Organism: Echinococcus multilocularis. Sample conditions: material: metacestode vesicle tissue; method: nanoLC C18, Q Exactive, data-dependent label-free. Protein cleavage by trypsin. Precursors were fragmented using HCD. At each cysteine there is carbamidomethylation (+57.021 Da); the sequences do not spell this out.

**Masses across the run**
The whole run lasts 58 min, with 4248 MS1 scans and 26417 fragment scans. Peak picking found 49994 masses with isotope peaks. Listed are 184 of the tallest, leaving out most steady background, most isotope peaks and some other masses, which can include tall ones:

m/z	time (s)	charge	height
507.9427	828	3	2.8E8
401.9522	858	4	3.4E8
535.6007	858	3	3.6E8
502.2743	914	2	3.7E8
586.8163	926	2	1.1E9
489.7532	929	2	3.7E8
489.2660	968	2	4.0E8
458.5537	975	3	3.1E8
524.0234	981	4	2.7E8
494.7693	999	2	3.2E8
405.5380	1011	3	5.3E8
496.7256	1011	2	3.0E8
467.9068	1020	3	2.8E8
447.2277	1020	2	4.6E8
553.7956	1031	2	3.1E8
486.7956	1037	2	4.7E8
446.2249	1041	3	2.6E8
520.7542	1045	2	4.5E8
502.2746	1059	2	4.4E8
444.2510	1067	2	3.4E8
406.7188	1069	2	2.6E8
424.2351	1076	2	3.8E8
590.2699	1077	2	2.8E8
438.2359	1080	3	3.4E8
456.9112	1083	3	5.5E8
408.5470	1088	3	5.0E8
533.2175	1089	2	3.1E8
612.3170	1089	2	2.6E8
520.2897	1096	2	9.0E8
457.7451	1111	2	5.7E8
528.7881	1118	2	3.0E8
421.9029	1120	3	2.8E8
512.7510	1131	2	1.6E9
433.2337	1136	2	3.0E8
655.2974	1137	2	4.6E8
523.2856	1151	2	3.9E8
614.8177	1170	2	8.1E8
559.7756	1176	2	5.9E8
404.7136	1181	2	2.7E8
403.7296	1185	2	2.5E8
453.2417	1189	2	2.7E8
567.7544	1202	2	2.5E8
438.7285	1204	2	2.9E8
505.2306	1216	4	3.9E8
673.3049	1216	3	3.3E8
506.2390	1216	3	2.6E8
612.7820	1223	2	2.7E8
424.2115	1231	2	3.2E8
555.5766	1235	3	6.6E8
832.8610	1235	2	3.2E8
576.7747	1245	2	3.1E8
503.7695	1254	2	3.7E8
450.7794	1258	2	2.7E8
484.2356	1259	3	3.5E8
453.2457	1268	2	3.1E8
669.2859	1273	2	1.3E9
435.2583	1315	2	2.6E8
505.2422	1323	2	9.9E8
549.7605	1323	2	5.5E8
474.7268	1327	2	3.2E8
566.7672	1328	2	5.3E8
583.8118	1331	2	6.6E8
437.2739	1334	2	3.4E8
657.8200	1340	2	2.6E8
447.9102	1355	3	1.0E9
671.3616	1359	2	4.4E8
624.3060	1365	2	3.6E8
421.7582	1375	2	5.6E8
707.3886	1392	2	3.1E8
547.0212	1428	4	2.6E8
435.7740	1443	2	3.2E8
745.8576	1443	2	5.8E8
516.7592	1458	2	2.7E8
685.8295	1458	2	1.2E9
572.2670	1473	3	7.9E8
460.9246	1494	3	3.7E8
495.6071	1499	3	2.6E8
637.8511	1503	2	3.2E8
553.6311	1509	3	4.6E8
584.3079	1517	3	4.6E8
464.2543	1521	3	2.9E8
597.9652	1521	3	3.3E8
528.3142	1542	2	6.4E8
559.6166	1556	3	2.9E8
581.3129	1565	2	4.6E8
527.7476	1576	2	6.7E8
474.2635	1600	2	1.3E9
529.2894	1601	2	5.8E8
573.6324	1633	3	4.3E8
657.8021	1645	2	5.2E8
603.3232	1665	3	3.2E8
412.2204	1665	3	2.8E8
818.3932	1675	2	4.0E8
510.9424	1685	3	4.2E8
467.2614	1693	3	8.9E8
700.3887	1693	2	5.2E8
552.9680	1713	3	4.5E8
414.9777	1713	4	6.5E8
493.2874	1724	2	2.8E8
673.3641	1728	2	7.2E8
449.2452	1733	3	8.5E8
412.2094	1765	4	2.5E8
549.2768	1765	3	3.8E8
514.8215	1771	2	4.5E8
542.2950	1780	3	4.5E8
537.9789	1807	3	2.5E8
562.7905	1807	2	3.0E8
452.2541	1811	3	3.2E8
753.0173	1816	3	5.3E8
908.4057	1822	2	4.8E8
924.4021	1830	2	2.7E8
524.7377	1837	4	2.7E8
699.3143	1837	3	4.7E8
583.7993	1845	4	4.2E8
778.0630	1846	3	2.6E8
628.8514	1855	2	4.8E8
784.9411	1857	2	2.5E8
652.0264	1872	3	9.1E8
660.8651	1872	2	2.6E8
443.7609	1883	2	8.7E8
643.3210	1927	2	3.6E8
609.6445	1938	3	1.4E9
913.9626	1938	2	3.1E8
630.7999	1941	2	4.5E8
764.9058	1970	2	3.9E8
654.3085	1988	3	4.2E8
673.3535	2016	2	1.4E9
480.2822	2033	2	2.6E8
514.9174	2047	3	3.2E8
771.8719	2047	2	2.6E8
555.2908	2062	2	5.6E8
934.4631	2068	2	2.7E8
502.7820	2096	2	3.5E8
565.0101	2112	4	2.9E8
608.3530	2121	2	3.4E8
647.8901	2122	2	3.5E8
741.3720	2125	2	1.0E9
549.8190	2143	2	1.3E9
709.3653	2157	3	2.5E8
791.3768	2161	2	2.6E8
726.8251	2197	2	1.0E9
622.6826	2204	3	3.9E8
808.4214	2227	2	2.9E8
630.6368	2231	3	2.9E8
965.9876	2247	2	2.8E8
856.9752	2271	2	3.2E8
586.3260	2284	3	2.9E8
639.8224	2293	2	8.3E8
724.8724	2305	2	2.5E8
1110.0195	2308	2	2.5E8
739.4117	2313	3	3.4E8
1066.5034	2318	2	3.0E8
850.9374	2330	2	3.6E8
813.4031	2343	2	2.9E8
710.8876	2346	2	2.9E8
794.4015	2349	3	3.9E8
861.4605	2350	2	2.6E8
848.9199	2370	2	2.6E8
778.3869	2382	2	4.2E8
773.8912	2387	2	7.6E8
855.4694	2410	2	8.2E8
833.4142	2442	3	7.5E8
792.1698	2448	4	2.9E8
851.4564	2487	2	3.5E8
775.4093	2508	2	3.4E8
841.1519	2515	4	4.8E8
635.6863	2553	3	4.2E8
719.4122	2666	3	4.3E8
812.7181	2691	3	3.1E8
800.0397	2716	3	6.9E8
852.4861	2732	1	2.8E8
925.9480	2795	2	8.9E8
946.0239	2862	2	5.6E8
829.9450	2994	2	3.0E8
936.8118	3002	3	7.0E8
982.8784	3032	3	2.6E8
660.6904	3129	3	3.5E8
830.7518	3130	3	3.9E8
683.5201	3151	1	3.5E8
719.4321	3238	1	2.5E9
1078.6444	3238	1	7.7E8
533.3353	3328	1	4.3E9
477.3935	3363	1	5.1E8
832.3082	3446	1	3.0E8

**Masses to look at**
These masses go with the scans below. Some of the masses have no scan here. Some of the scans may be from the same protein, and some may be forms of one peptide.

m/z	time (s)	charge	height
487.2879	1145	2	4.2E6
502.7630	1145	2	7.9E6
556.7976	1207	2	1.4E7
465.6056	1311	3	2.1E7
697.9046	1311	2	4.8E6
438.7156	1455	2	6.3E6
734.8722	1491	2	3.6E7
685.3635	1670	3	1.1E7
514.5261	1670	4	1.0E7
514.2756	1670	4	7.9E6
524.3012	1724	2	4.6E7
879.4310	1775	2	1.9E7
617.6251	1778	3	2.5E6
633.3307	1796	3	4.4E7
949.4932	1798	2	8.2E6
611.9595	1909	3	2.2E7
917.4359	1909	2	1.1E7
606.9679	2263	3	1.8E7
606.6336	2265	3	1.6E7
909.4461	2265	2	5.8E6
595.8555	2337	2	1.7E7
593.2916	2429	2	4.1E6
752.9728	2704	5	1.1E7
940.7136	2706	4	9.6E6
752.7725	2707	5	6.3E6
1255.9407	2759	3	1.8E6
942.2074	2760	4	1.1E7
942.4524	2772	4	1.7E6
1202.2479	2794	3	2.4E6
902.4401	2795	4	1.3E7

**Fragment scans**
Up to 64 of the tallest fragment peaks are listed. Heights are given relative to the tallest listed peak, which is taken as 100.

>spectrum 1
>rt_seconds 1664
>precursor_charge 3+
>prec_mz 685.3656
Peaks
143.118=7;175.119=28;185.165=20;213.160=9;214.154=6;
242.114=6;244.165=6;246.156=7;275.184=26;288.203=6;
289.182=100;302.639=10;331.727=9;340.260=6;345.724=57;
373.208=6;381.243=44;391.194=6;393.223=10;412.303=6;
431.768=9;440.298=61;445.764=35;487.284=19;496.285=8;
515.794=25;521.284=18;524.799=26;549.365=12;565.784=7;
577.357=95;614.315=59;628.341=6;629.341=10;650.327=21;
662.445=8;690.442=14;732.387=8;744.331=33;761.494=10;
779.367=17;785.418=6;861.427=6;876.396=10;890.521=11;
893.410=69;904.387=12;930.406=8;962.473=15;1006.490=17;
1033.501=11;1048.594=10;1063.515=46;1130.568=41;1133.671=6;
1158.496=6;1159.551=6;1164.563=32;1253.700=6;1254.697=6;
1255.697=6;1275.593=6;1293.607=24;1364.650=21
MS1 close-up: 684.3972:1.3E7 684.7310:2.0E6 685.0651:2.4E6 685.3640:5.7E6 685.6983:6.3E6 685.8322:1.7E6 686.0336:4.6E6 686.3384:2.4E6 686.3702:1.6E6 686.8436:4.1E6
Ranking:
1. RVLAHLAETGINEEQFAR (near certain)
Peak annotations:
mz,ion
175.119,y1
246.156,y2
393.223,y3
521.284,y4
650.327,y5
779.367,y6
893.410,y7
1006.490,y8
1063.515,y9
1164.563,y10
1293.607,y11
1364.650,y12
440.298,b4
577.357,b5
289.182,b5(2+)
690.442,b6
345.724,b6(2+)
381.243,b7(2+)
890.521,b8
445.764,b8(2+)
496.285,b9(2+)
1048.594,b10
524.799,b10(2+)
1275.593,y11-18
487.284,b9-18(2+)
515.794,b10-18(2+)
412.303,a4
549.365,a5
662.445,a6
185.165,VL-28 internal
213.160,VL internal
Probable co-eluting peptide: SGPPATEILDESR [z=2] - b3 242.114, y3 391.194, y6 732.387, y7 861.427, y8 962.473, y10 1130.568

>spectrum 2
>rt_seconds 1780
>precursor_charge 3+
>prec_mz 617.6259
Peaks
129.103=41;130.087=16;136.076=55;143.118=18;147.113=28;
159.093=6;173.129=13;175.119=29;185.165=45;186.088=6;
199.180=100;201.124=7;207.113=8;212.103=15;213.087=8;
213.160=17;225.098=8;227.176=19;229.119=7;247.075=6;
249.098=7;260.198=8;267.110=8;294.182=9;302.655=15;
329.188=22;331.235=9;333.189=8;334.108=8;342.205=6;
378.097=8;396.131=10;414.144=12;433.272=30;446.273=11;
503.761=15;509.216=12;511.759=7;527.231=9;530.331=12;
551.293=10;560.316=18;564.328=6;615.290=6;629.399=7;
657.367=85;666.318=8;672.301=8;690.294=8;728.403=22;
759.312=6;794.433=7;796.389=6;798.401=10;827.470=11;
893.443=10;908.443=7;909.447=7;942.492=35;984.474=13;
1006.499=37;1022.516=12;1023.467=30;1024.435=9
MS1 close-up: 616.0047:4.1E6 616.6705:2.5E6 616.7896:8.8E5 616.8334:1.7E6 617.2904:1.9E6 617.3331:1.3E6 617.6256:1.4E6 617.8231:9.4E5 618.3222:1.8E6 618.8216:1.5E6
Ranking:
1. EHM(ox)IYSMDVAPNLASR selected as M+1 (near certain)
Peak annotations:
mz,ion
175.119,y1
333.189,y3
446.273,y4
560.316,y5
657.367,y6
329.188,y6(2+)
728.403,y7
827.470,y8
942.492,y9
267.110,b2
414.144,b3
527.231,b4
690.294,b5
249.098,b2-18
396.131,b3-18
509.216,b4-18
759.312,b6-18
334.108,SMD internal
136.076,imm. Y

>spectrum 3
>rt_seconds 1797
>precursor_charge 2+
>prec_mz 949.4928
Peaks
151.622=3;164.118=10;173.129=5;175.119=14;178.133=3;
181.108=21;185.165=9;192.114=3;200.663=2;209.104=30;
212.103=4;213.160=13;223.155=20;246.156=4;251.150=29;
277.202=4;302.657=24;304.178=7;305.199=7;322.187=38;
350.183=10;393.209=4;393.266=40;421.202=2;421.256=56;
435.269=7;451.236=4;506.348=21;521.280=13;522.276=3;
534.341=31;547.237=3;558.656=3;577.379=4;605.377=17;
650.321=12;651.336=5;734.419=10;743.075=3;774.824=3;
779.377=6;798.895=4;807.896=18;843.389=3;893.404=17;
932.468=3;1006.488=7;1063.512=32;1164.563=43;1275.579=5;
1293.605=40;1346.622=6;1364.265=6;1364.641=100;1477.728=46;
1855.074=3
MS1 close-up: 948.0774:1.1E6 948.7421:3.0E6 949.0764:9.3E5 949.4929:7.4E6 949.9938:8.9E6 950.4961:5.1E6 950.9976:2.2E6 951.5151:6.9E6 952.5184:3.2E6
Compared with scan 1, the neutral mass is about 156.10 Da lighter. Shared peaks include scan 1's y4, y5, y7, y8, y9, y10, y11 and y12. Shifted by that mass: scan 1's b5 to 421.256 (b4 here), b6 to 534.341 (b5 here), b8 to 734.419 (b7 here).
Ranking:
1. VLAHLAETGINEEQFAR (near certain)
Peak annotations:
mz,ion
175.119,y1
246.156,y2
521.280,y4
650.321,y5
893.404,y7
1006.488,y8
1063.512,y9
1164.563,y10
1293.605,y11
1364.641,y12
1477.728,y13
807.896,y14(2+)
213.160,b2
421.256,b4
534.341,b5
605.377,b6
734.419,b7
1346.622,y12-18
798.895,y14-18(2+)
185.165,a2
506.348,a5
577.379,a6
181.108,AH-28 internal
209.104,AH internal
223.155,HL-28 internal
251.150,HL internal
322.187,LAH internal
435.269,LAHL internal

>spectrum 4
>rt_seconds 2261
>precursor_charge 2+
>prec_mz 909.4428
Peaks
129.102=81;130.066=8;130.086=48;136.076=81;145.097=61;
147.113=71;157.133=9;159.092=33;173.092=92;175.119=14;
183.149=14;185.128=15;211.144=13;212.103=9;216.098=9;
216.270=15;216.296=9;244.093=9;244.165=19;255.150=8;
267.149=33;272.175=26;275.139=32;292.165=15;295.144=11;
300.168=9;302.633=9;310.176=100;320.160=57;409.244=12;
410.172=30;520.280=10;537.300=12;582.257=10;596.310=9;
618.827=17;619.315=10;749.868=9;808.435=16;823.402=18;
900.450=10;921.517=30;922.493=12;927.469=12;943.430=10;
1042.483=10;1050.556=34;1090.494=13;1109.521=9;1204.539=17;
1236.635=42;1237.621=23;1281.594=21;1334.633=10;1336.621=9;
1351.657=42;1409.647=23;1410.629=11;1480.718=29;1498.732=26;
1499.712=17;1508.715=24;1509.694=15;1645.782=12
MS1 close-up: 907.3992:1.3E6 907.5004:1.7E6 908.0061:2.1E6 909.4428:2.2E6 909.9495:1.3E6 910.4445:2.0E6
Ranking:
1. TAFFDWELRDQVYK (near certain)
Peak annotations:
mz,ion
147.113,y1
310.176,y2
409.244,y3
537.300,y4
808.435,y6
921.517,y7
1050.556,y8
1236.635,y9
618.827,y9(2+)
1351.657,y10
1498.732,y11
749.868,y11(2+)
823.402,y12(2+)
173.092,b2
320.160,b3
582.257,b5
1281.594,b10
1409.647,b11
1508.715,b12
129.102,y1-18
130.086,y1-17
520.280,y4-17
1334.633,y10-17
1480.718,y11-18
145.097,a2
292.165,a3
216.098,DQ-28 internal
244.093,DQ internal
267.149,FF-28 internal
295.144,FF internal
410.172,FFD internal
136.076,imm. Y
159.092,imm. W

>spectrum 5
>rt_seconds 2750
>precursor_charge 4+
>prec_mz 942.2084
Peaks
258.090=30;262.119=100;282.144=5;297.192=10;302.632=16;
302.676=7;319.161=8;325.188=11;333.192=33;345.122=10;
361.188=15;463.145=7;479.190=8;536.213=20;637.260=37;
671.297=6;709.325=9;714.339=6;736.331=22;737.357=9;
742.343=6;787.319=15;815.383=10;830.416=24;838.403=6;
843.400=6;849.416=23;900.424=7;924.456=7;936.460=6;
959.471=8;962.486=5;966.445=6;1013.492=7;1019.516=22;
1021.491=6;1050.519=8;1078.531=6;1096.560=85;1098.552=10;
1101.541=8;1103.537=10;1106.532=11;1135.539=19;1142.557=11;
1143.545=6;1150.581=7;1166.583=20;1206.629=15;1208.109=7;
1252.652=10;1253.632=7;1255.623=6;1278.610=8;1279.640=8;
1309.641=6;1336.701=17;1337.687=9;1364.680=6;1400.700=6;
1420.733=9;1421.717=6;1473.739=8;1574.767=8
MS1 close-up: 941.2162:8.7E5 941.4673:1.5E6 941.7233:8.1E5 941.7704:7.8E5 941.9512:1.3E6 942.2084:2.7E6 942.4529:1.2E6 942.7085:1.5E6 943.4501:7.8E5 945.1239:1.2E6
Ranking:
1. GGFVPCSSSSANTTPIHLIYSDHGLFGILVTGCDGK selected as M+1 (likely)
2. GGFVPCSSSSAN(deam)TTPIHLIYSDHGLFGILVTGCDGK (long shot)
The extra dalton could be deamidation or an isotope peak.
Peak annotations (top candidate):
mz,ion
319.161,y3
479.190,y4
536.213,y5
637.260,y6
736.331,y7
849.416,y8
962.486,y9
1019.516,y10
1166.583,y11
1336.701,y13
1473.739,y14
838.403,y16(2+)
1101.541,y20(2+)
1206.629,y22(2+)
1364.680,y25(2+)
1135.539,y32(3+)
262.119,b3
361.188,b4
333.192,a4
258.090,PC internal
345.122,PCS internal

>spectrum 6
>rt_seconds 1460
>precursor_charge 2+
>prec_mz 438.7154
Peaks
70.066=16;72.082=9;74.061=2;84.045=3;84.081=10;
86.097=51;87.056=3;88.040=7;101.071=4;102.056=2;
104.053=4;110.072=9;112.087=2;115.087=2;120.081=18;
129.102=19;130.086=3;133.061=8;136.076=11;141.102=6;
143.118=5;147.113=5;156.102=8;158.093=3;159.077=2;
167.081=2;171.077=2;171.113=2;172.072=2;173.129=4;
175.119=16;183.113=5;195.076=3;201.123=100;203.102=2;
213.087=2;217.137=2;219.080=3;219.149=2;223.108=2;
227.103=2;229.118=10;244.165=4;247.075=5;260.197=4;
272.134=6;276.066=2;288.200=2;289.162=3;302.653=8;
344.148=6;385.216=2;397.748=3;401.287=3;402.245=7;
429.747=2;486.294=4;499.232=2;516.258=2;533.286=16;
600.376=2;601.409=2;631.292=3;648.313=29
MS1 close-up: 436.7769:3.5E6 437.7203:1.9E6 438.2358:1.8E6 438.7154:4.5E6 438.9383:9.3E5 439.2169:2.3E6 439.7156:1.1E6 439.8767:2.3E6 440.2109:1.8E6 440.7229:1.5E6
Ranking:
1. DIDMLNR (near certain)
Peak annotations:
mz,ion
175.119,y1
289.162,y2
402.245,y3
533.286,y4
648.313,y5
229.118,b2
344.148,b3
158.093,y1-17
272.134,y2-17
385.216,y3-17
516.258,y4-17
631.292,y5-17
88.040,a1
201.123,a2
219.080,DM-28 internal
247.075,DM internal
86.097,imm. L/I
87.056,imm. N
104.053,imm. M
112.087,imm. R-17

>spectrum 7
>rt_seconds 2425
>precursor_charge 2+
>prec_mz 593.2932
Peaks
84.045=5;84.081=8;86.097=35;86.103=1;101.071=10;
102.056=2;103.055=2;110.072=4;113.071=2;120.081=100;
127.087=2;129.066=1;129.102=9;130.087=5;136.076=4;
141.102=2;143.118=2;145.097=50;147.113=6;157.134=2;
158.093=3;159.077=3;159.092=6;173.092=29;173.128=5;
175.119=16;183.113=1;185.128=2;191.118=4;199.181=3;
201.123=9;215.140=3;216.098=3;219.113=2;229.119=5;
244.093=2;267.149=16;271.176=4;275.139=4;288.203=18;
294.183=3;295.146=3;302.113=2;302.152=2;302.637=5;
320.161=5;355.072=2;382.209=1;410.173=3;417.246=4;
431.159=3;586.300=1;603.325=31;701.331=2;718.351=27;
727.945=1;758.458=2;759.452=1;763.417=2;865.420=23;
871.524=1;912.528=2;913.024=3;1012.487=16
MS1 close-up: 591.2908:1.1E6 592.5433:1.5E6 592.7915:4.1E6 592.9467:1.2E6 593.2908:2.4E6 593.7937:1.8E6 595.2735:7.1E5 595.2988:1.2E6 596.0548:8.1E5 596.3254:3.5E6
Ranking:
1. TAFFDWELR selected as M+1 (near certain)
Peak annotations:
mz,ion
175.119,y1
288.203,y2
417.246,y3
603.325,y4
718.351,y5
865.420,y6
1012.487,y7
173.092,b2
320.161,b3
158.093,y1-17
271.176,y2-17
586.300,y4-17
701.331,y5-17
302.152,b3-18
145.097,a2
191.118,AF-28 internal
219.113,AF internal
267.149,FF-28 internal
295.146,FF internal
302.113,DW internal
410.173,FFD internal
431.159,DWE internal
84.045,imm. E-18
86.097,imm. L/I
102.056,imm. E
120.081,imm. F
159.092,imm. W

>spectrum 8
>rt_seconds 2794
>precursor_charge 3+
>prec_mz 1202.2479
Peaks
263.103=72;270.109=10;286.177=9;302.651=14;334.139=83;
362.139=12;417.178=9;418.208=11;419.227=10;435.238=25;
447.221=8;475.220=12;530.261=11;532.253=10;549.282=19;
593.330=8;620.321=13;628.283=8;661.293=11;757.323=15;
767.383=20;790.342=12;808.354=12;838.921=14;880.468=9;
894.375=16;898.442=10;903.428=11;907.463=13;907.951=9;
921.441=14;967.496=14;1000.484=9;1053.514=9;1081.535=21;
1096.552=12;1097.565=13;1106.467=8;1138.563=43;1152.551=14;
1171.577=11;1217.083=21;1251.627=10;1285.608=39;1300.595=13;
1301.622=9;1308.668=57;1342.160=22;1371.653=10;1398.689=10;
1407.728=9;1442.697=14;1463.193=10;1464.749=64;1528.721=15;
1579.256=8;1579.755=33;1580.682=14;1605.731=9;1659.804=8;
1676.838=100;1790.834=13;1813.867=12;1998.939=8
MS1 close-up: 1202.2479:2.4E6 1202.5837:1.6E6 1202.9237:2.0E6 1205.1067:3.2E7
Ranking:
1. FDALTMELLHEAAYGQHPDGVGLGNSLFANPYR selected as M+1 (near certain)
Peak annotations:
mz,ion
435.238,y3
549.282,y4
620.321,y5
767.383,y6
880.468,y7
967.496,y8
1081.535,y9
1138.563,y10
1251.627,y11
1308.668,y12
1407.728,y13
1464.749,y14
1579.755,y15
1676.838,y16
838.921,y16(2+)
1813.867,y17
907.463,y17(2+)
1998.939,y19
1152.551,y22(2+)
1217.083,y23(2+)
1285.608,y24(2+)
1342.160,y25(2+)
1398.689,y26(2+)
1463.193,y27(2+)
1528.721,y28(2+)
1579.256,y29(2+)
263.103,b2
334.139,b3
447.221,b4
808.354,b7
921.441,b8
1171.577,b10
1371.653,b12
1442.697,b13
1605.731,b14
1790.834,b16
418.208,y3-17
532.253,y4-17
1659.804,y16-17
898.442,y17-18(2+)
530.261,b5-18
661.293,b6-18
790.342,b7-18
903.428,b8-18
419.227,a4
270.109,PDG internal
286.177,ALT internal
362.139,TME internal
475.220,LTME internal

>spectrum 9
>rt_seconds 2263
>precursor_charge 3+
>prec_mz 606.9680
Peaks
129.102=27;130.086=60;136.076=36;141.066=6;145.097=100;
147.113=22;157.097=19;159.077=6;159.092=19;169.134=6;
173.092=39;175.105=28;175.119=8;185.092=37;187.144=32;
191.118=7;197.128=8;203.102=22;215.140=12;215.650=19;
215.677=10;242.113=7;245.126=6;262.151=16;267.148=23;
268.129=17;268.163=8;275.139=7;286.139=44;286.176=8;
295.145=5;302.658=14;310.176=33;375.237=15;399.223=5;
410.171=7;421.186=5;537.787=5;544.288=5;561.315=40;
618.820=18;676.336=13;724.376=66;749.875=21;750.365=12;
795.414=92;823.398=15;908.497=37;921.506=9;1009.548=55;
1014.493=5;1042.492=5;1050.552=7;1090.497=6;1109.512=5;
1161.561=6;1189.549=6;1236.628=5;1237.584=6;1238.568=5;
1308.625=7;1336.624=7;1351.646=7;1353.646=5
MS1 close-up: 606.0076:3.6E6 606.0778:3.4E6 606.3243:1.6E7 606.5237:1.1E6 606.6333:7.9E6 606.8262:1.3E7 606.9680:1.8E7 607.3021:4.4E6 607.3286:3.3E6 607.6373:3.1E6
Ranking:
1. TAFFDWELRDQVYK selected as M+1 (near certain)
Peak annotations:
mz,ion
147.113,y1
310.176,y2
921.506,y7
1050.552,y8
1236.628,y9
618.820,y9(2+)
1351.646,y10
676.336,y10(2+)
749.875,y11(2+)
823.398,y12(2+)
173.092,b2
129.102,y1-18
130.086,y1-17
145.097,a2
410.171,FFD internal
136.076,imm. Y
159.092,imm. W

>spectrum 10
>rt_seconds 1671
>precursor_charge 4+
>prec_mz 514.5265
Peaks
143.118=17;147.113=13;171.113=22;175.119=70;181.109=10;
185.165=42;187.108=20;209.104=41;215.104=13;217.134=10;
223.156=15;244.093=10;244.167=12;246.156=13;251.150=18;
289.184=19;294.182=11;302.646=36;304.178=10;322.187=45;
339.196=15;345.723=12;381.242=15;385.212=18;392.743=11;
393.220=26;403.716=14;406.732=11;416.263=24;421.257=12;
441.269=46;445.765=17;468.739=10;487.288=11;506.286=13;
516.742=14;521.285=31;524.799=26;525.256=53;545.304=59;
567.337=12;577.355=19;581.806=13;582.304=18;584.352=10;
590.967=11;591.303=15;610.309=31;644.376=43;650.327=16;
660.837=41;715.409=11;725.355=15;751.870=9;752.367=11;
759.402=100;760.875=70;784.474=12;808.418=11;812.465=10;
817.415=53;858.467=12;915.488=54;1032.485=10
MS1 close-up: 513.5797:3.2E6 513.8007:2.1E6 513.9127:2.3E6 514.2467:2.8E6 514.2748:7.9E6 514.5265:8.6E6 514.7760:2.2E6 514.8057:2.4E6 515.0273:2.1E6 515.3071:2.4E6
Ranking: none found

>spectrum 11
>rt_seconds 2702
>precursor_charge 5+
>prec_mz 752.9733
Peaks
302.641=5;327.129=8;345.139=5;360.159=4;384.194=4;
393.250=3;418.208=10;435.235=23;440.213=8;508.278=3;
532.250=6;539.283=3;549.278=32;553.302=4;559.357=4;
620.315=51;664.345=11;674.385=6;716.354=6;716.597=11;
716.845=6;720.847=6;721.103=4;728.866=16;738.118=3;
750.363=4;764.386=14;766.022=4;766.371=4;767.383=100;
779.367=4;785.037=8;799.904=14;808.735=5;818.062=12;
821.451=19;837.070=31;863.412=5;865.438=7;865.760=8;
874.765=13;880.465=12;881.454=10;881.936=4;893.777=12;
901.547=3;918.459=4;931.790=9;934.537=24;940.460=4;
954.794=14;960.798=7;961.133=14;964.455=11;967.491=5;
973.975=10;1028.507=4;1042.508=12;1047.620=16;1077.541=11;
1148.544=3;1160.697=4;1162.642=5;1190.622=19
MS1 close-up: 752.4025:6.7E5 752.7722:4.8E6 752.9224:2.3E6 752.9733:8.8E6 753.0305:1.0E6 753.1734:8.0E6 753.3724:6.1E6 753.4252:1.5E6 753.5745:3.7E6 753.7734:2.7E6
Ranking:
1. RFDALTMELLHEAAYGQHPDGVGLGNSLFANPYR selected as M+1 (near certain)
Peak annotations:
mz,ion
435.235,y3
549.278,y4
620.315,y5
767.383,y6
384.194,y6(2+)
880.465,y7
967.491,y8
418.208,b7(2+)
964.455,b8
1077.541,b9
1190.622,b10
664.345,b11(2+)
728.866,b12(2+)
764.386,b13(2+)
799.904,b14(2+)
973.975,b17(2+)
1042.508,b18(2+)
1148.544,b20(2+)
785.037,b21(3+)
818.062,b22(3+)
837.070,b23(3+)
874.765,b24(3+)
893.777,b25(3+)
931.790,b26(3+)
960.798,b27(3+)
532.250,y4-17
750.363,y6-17
539.283,PDGVGL internal
961.133,b27(3+)+i

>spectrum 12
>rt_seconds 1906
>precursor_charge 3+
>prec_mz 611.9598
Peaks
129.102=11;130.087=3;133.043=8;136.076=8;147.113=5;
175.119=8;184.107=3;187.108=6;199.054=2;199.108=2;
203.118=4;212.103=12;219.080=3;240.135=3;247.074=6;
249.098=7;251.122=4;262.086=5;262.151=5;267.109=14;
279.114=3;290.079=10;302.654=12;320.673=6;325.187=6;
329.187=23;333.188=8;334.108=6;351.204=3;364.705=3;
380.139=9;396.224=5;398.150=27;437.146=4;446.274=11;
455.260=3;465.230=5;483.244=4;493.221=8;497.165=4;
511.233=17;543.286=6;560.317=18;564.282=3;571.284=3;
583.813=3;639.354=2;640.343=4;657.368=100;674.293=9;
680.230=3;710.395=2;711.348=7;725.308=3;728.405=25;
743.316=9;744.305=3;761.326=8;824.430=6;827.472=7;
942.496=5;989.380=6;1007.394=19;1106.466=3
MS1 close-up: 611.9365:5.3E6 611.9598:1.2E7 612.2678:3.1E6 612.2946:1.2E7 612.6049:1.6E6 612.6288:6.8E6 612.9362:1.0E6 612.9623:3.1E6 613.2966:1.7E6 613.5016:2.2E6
Ranking:
1. EHMIYSMDVAPNLASR (near certain)
Peak annotations:
mz,ion
175.119,y1
262.151,y2
333.188,y3
446.274,y4
560.317,y5
657.368,y6
329.187,y6(2+)
728.405,y7
364.705,y7(2+)
827.472,y8
942.496,y9
267.109,b2
398.150,b3
511.233,b4
674.293,b5
761.326,b6
1007.394,b8
1106.466,b9
543.286,y5-17
639.354,y6-18
640.343,y6-17
320.673,y6-17(2+)
710.395,y7-18
249.098,b2-18
380.139,b3-18
493.221,b4-18
743.316,b6-18
989.380,b8-18
184.107,PN-28 internal
212.103,PN internal
219.080,SM internal
247.074,MD internal
325.187,PNL internal
334.108,SMD internal
396.224,APNL internal
136.076,imm. Y
Probable co-eluting peptide: CEFQDACVLFCEKK [z=3] - y1 147.113, b2 290.079, b3 437.146, y4 564.282, b5 680.230, y5 711.348, y6 824.430

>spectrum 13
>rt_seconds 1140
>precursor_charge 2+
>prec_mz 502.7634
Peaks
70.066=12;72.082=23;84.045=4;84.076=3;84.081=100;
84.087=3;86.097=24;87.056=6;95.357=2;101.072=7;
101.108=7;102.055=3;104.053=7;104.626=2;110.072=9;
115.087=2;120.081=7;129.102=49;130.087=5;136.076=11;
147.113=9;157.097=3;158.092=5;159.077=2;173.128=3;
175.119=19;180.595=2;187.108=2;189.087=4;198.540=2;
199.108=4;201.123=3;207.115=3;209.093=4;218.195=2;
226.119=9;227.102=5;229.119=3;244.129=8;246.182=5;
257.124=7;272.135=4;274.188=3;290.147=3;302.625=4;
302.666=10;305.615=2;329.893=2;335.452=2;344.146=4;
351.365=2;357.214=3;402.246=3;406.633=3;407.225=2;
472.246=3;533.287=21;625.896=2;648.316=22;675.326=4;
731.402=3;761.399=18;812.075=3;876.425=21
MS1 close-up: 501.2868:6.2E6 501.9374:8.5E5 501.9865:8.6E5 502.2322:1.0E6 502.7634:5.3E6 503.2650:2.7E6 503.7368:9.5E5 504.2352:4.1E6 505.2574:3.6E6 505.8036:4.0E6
Relative to scan 6, this peptide measures about 128.10 Da heavier. Recurring here: scan 6's y1, y3, y4 and y5. Shifted by that mass: scan 6's b2 to 357.214 (b3 here).
Ranking:
1. KDIDMLNR (near certain)
Peak annotations:
mz,ion
175.119,y1
402.246,y3
533.287,y4
648.316,y5
761.399,y6
876.425,y7
244.129,b2
357.214,b3
158.092,y1-17
272.135,y2-17
226.119,b2-18
227.102,b2-17
101.108,a1
344.146,DID internal
84.081,imm. K-17
86.097,imm. L/I
87.056,imm. N
104.053,imm. M

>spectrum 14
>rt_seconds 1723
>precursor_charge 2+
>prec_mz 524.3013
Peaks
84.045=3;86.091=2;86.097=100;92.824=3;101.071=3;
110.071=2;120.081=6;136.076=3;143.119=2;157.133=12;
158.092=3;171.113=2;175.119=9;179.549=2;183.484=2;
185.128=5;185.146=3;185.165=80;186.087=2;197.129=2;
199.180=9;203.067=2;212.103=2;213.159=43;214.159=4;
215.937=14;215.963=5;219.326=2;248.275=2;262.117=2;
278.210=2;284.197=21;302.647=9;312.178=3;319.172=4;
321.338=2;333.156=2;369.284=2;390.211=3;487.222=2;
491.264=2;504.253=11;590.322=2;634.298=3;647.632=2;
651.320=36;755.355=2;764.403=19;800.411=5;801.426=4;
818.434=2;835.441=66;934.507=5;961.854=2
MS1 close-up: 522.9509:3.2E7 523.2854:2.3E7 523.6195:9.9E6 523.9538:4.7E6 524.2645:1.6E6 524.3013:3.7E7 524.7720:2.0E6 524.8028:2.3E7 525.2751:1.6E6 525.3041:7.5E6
Ranking:
1. IVAIFNAGSR (near certain)
Peak annotations:
mz,ion
175.119,y1
319.172,y3
390.211,y4
504.253,y5
651.320,y6
764.403,y7
835.441,y8
934.507,y9
213.159,b2
284.197,b3
158.092,y1-17
487.222,y5-17
634.298,y6-17
185.165,a2
143.119,VA-28 internal
157.133,AI-28 internal
171.113,VA internal
185.128,AI internal
186.087,NA internal
262.117,FN internal
333.156,FNA internal
86.097,imm. L/I
120.081,imm. F

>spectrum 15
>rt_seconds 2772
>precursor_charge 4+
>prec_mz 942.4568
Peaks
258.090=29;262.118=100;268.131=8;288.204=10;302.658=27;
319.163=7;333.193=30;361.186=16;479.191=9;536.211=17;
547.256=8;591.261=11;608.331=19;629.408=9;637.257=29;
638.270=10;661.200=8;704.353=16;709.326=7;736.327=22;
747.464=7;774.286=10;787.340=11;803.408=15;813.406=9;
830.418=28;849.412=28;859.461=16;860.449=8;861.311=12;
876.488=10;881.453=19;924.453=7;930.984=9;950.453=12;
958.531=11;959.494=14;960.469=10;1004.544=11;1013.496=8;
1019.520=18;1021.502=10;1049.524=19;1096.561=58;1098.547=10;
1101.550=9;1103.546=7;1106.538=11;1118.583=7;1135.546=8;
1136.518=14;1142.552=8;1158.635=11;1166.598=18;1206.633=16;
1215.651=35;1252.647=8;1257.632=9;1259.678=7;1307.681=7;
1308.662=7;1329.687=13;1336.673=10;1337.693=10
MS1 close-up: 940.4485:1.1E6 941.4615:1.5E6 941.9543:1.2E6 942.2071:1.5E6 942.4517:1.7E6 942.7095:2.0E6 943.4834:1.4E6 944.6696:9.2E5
Ranking:
1. GGFVPCSSSSANTTPIHLIYSDHGLFGILVTGCDGK selected as M+2 (likely)
2. GGFVPCSSSSAN(deam)TTPIHLIYSDHGLFGILVTGCDGK selected as M+1 (long shot)
The extra dalton could be deamidation or an isotope peak.
Peak annotations (top candidate):
mz,ion
319.163,y3
479.191,y4
536.211,y5
637.257,y6
736.327,y7
849.412,y8
1019.520,y10
1166.598,y11
1101.550,y20(2+)
1206.633,y22(2+)
1307.681,y24(2+)
1135.546,y32(3+)
262.118,b3
361.186,b4
333.193,a4

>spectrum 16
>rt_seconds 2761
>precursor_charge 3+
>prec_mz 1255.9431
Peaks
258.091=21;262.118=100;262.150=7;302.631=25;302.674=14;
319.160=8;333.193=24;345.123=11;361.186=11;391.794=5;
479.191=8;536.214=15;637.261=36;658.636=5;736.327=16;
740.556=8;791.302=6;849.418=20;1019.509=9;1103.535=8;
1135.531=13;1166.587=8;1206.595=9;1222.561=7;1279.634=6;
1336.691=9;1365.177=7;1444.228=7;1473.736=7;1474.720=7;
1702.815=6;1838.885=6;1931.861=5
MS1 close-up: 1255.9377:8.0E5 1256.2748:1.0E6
Ranking:
1. GGFVPCSSSSANTTPIHLIYSDHGLFGILVTGCDGK selected as M+1 (very likely)
Peak annotations:
mz,ion
319.160,y3
479.191,y4
536.214,y5
637.261,y6
736.327,y7
849.418,y8
1019.509,y10
1166.587,y11
1336.691,y13
1473.736,y14
1838.885,y17
1702.815,y32(2+)
262.118,b3
361.186,b4
333.193,a4
258.091,PC internal
345.123,PCS internal

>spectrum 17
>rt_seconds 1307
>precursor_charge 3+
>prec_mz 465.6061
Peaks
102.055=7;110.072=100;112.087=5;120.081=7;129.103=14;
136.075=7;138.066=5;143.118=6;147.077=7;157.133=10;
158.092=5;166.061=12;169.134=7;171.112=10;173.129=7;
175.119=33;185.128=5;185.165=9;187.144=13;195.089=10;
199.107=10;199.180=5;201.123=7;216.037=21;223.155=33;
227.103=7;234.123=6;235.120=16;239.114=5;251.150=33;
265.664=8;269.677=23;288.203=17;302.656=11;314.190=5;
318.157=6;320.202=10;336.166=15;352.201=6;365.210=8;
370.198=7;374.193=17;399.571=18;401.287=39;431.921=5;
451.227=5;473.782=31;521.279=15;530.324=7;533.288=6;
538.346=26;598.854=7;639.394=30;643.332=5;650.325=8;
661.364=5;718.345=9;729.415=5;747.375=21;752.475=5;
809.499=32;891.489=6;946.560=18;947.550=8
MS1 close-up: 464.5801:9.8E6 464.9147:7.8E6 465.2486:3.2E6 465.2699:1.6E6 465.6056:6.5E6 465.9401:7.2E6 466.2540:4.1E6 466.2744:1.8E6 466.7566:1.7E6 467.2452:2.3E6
Ranking:
1. TPHIHGITHLIR (near certain)
Peak annotations:
mz,ion
175.119,y1
288.203,y2
401.287,y3
538.346,y4
269.677,y4(2+)
639.394,y5
320.202,y5(2+)
752.475,y6
809.499,y7
946.560,y8
473.782,y8(2+)
530.324,y9(2+)
598.854,y10(2+)
399.571,y10(3+)
431.921,y11(3+)
199.107,b2
336.166,b3
643.332,b6
158.092,y1-17
318.157,b3-18
171.112,a2
195.089,HG internal
223.155,HI-28 internal
235.120,PH internal
239.114,TH internal
251.150,HI internal
352.201,ITH internal
110.072,imm. H
112.087,imm. R-17

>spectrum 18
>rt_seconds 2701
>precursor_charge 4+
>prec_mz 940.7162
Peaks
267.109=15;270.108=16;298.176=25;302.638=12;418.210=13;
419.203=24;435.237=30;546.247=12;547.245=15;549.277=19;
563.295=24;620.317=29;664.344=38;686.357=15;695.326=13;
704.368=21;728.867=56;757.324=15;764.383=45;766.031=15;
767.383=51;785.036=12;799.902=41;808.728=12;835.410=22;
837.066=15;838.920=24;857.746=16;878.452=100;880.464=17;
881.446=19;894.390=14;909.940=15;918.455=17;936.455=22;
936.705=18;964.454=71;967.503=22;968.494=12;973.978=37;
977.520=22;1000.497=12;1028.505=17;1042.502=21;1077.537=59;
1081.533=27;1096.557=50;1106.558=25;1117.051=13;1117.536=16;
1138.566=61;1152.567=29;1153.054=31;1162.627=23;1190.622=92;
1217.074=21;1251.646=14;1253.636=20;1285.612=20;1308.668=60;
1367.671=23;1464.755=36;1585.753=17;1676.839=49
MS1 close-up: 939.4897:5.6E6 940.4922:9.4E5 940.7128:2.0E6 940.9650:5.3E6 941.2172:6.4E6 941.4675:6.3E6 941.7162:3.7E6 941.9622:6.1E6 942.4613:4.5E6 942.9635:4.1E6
Ranking:
1. RFDALTMELLHEAAYGQHPDGVGLGNSLFANPYR (near certain)
Peak annotations:
mz,ion
435.237,y3
549.277,y4
620.317,y5
767.383,y6
880.464,y7
967.503,y8
1081.533,y9
1138.566,y10
1251.646,y11
1308.668,y12
1464.755,y14
1676.839,y16
838.920,y16(2+)
1117.051,y21(2+)
1152.567,y22(2+)
1217.074,y23(2+)
1285.612,y24(2+)
419.203,b3
704.368,b6
835.410,b7
418.210,b7(2+)
964.454,b8
1077.537,b9
1190.622,b10
664.344,b11(2+)
728.867,b12(2+)
764.383,b13(2+)
799.902,b14(2+)
909.940,b16(2+)
973.978,b17(2+)
1042.502,b18(2+)
766.031,b20(3+)
785.036,b21(3+)
837.066,b23(3+)
686.357,b6-18
1162.627,a10
936.455,precursor-17(4+)
267.109,HE internal
270.108,PDG internal
936.705,precursor-17(4+)+i

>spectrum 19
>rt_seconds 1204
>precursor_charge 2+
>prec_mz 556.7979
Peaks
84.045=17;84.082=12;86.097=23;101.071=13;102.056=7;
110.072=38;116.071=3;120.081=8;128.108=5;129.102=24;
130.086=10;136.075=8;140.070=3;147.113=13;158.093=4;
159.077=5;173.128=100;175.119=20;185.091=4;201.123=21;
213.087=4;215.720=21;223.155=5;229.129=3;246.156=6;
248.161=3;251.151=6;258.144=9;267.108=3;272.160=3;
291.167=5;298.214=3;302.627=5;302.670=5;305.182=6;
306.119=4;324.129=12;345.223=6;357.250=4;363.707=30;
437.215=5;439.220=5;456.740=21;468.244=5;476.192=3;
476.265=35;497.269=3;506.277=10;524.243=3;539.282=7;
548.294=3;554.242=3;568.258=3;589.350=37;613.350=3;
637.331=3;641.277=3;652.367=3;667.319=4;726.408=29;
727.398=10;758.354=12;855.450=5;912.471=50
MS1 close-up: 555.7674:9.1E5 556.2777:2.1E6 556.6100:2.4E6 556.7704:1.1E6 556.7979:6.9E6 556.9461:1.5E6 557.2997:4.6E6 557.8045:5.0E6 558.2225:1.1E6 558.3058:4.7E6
Ranking:
1. TVGEHLMVAR (near certain)
Peak annotations:
mz,ion
175.119,y1
246.156,y2
345.223,y3
476.265,y4
589.350,y5
726.408,y6
363.707,y6(2+)
855.450,y7
912.471,y8
456.740,y8(2+)
506.277,y9(2+)
201.123,b2
258.144,b3
524.243,b5
637.331,b6
158.093,y1-17
229.129,y2-17
497.269,y9-18(2+)
173.128,a2
223.155,HL-28 internal
251.151,HL internal
267.108,EH internal
306.119,GEH-18 internal
324.129,GEH internal
437.215,GEHL internal
84.045,imm. E-18
86.097,imm. L/I
102.056,imm. E
110.072,imm. H
Probable co-eluting peptide: QGTFHSQQTLAYGTK [z=3] - y1 147.113, y2 248.161, y3 305.182, y4 468.244, y5 539.282, y6 652.367

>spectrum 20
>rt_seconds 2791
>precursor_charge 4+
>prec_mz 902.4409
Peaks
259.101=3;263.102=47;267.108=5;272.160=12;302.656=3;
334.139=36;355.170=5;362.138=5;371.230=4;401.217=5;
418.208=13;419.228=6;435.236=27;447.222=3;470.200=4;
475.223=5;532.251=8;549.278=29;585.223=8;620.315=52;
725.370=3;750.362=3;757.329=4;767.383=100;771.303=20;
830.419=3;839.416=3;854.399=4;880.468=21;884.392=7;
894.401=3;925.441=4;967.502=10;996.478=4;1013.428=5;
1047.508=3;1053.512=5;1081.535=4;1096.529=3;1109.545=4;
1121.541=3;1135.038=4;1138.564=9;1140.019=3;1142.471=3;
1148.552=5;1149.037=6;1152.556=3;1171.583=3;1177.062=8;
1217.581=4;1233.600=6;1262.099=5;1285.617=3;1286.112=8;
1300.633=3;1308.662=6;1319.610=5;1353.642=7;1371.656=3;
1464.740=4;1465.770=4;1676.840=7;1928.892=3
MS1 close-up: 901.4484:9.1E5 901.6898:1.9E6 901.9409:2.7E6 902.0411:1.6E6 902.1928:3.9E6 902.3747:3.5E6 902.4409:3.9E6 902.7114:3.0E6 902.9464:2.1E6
Ranking:
1. FDALTMELLHEAAYGQHPDGVGLGNSLFANPYR selected as M+3 (near certain)
Peak annotations:
mz,ion
435.236,y3
549.278,y4
620.315,y5
767.383,y6
880.468,y7
967.502,y8
1081.535,y9
1138.564,y10
1308.662,y12
1464.740,y14
1676.840,y16
1152.556,y22(2+)
1285.617,y24(2+)
263.102,b2
334.139,b3
447.222,b4
1171.583,b10
1300.633,b11
1371.656,b12
1148.552,b21(2+)
1177.062,b22(2+)
1233.600,b23(2+)
1262.099,b24(2+)
418.208,y3-17
532.251,y4-17
750.362,y6-17
1121.541,y10-17
830.419,y16-17(2+)
1353.642,b12-18
1140.019,b21-17(2+)
419.228,a4
267.108,HE internal
362.138,TME internal
475.223,LTME internal
1286.112,y24(2+)+i

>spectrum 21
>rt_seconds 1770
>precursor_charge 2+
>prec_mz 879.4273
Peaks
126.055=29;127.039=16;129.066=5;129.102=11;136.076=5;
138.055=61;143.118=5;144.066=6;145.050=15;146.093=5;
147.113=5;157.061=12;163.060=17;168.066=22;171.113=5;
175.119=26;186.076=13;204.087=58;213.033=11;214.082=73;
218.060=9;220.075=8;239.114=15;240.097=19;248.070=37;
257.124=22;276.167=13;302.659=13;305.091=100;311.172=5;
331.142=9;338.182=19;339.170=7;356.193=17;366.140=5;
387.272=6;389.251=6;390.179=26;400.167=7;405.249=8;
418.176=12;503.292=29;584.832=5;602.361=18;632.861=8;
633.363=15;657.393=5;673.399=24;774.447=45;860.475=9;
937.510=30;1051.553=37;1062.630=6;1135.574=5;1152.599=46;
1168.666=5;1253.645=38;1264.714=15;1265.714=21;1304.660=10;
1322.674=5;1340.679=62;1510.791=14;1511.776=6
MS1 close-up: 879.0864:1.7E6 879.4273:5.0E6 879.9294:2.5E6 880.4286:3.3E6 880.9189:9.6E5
Ranking:
1. SCGLSTTNYTAVNLTR (near certain)
Peak annotations:
mz,ion
175.119,y1
276.167,y2
389.251,y3
503.292,y4
602.361,y5
673.399,y6
774.447,y7
937.510,y8
1051.553,y9
1152.599,y10
1253.645,y11
1340.679,y12
1510.791,y14
248.070,b2
305.091,b3
418.176,b4
1135.574,y10-17
1322.674,y12-18
400.167,b4-18
220.075,a2
390.179,a4
143.118,GL-28 internal
171.113,GL internal
218.060,CG internal
331.142,CGL internal
136.076,imm. Y

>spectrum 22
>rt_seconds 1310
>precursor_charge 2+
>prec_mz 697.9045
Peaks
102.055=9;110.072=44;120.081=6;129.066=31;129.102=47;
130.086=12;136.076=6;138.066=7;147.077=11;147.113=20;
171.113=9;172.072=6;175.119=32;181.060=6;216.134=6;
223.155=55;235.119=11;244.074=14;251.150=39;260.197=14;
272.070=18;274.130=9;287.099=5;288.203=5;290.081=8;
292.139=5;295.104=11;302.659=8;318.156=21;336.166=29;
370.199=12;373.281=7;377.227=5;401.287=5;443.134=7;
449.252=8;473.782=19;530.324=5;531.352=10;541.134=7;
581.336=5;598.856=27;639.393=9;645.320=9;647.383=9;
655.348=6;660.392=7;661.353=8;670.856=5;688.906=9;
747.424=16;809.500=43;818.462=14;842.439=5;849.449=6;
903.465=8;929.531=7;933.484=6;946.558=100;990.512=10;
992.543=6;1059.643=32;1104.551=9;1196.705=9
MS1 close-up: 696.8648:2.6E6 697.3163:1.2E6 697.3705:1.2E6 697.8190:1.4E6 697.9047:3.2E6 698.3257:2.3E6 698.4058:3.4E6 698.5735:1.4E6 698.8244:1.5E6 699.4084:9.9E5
The same neutral mass as scan 17, at another charge and at about the same time. Shared peaks include scan 17's y2, y3, y5, y7, y8, y8(2+), y9(2+) and y10(2+).
Ranking:
1. TPHIHGITHLIR (near certain)
Peak annotations:
mz,ion
175.119,y1
288.203,y2
401.287,y3
639.393,y5
809.500,y7
946.558,y8
473.782,y8(2+)
1059.643,y9
530.324,y9(2+)
1196.705,y10
598.856,y10(2+)
647.383,y11(2+)
336.166,b3
449.252,b4
929.531,y8-17
318.156,b3-18
171.113,a2
688.906,precursor-18(2+)
223.155,HI-28 internal
235.119,PH internal
251.150,HI internal
110.072,imm. H
Probable co-eluting peptide: ECNGDASESALLK [z=2] - y1 147.113, y2 260.197, b2 290.081, y3 373.281, y5 531.352, y6 660.392, y7 747.424, y8 818.462, y9 933.484, y10 990.512, y11 1104.551

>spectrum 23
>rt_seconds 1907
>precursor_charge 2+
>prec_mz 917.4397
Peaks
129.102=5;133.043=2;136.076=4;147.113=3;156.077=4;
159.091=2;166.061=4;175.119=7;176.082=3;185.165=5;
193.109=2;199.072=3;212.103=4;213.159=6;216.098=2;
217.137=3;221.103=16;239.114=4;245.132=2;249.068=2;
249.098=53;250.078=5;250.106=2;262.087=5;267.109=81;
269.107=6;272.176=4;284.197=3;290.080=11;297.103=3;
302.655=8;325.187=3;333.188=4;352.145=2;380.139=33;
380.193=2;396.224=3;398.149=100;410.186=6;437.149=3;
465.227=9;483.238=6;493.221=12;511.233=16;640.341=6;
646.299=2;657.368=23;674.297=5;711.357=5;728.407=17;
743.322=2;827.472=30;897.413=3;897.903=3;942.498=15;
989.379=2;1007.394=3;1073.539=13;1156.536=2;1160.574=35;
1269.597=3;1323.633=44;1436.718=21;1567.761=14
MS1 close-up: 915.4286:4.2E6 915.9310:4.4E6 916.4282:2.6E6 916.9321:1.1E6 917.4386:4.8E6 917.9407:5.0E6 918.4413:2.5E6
Same neutral mass as scan 12, in a different charge state and at about the same time. The peaks in common include that scan's b5, b8, y1, y3, y6, y7, y8 and y9.
Ranking:
1. EHMIYSMDVAPNLASR (very likely)
Peak annotations:
mz,ion
175.119,y1
333.188,y3
657.368,y6
728.407,y7
827.472,y8
942.498,y9
1073.539,y10
1160.574,y11
1323.633,y12
1436.718,y13
1567.761,y14
267.109,b2
398.149,b3
511.233,b4
674.297,b5
1007.394,b8
640.341,y6-17
249.098,b2-18
380.139,b3-18
493.221,b4-18
743.322,b6-18
989.379,b8-18
239.114,a2
483.238,a4
646.299,a5
212.103,PN internal
217.137,MI-28 internal
245.132,MI internal
269.107,HM internal
325.187,PNL internal
396.224,APNL internal
136.076,imm. Y

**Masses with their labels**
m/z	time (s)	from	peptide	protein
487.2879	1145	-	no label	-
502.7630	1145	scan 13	KDIDMLNR	Cytochrome b c1 complex subunit 2 (A0A087VYA3)
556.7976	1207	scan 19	TVGEHLMVAR	Cytochrome b c1 complex subunit 2 (A0A087VYA3)
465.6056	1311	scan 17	TPHIHGITHLIR	Cytochrome b c1 complex subunit 2 (A0A087VYA3)
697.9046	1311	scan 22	TPHIHGITHLIR	Cytochrome b c1 complex subunit 2 (A0A087VYA3)
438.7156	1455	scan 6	DIDMLNR	Cytochrome b c1 complex subunit 2 (A0A087VYA3)
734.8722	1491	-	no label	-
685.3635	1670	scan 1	RVLAHLAETGINEEQFAR	Cytochrome b c1 complex subunit 2 (A0A087VYA3)
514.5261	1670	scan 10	no label	-
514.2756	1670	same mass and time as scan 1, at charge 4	RVLAHLAETGINEEQFAR	Cytochrome b c1 complex subunit 2 (A0A087VYA3)
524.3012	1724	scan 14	IVAIFNAGSR	Cytochrome b c1 complex subunit 2 (A0A087VYA3)
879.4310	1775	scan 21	SCGLSTTNYTAVNLTR	Cytochrome b c1 complex subunit 2 (A0A087VYA3)
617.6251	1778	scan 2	EHM(ox)IYSMDVAPNLASR selected as M+1	Cytochrome b c1 complex subunit 2 (A0A087VYA3)
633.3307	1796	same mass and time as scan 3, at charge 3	VLAHLAETGINEEQFAR	Cytochrome b c1 complex subunit 2 (A0A087VYA3)
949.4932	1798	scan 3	VLAHLAETGINEEQFAR	Cytochrome b c1 complex subunit 2 (A0A087VYA3)
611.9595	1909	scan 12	EHMIYSMDVAPNLASR	Cytochrome b c1 complex subunit 2 (A0A087VYA3)
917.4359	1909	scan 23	EHMIYSMDVAPNLASR	Cytochrome b c1 complex subunit 2 (A0A087VYA3)
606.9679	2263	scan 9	TAFFDWELRDQVYK selected as M+1	Cytochrome b c1 complex subunit 2 (A0A087VYA3)
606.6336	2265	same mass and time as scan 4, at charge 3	TAFFDWELRDQVYK	Cytochrome b c1 complex subunit 2 (A0A087VYA3)
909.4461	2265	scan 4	TAFFDWELRDQVYK	Cytochrome b c1 complex subunit 2 (A0A087VYA3)
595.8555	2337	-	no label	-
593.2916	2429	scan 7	TAFFDWELR selected as M+1	Cytochrome b c1 complex subunit 2 (A0A087VYA3)
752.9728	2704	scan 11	RFDALTMELLHEAAYGQHPDGVGLGNSLFANPYR selected as M+1	Cytochrome b c1 complex subunit 2 (A0A087VYA3)
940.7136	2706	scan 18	RFDALTMELLHEAAYGQHPDGVGLGNSLFANPYR	Cytochrome b c1 complex subunit 2 (A0A087VYA3)
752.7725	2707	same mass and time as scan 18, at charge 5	RFDALTMELLHEAAYGQHPDGVGLGNSLFANPYR	Cytochrome b c1 complex subunit 2 (A0A087VYA3)
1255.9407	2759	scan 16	GGFVPCSSSSANTTPIHLIYSDHGLFGILVTGCDGK selected as M+1	Cytochrome b c1 complex subunit 2 (A0A087VYA3)
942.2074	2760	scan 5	GGFVPCSSSSANTTPIHLIYSDHGLFGILVTGCDGK selected as M+1 (uncertain)	Cytochrome b c1 complex subunit 2 (A0A087VYA3)
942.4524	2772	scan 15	GGFVPCSSSSANTTPIHLIYSDHGLFGILVTGCDGK selected as M+2 (uncertain)	Cytochrome b c1 complex subunit 2 (A0A087VYA3)
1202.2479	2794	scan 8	FDALTMELLHEAAYGQHPDGVGLGNSLFANPYR selected as M+1	Cytochrome b c1 complex subunit 2 (A0A087VYA3)
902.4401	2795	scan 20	FDALTMELLHEAAYGQHPDGVGLGNSLFANPYR selected as M+3	Cytochrome b c1 complex subunit 2 (A0A087VYA3)

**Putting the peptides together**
- Scans 1, 2, 3, 4, 5, 6, 7, 8, 9, 11, 12, 13, 14, 15, 16, 17, 18, 19, 20, 21, 22 and 23: 14 peptides of Cytochrome b c1 complex subunit 2 (EmuJ_000091700, A0A087VYA3). These scans cover residues 60-69, 73-84, 86-101, 117-132, 144-157, 161-168, 170-203 and 323-386 of its 482 residues.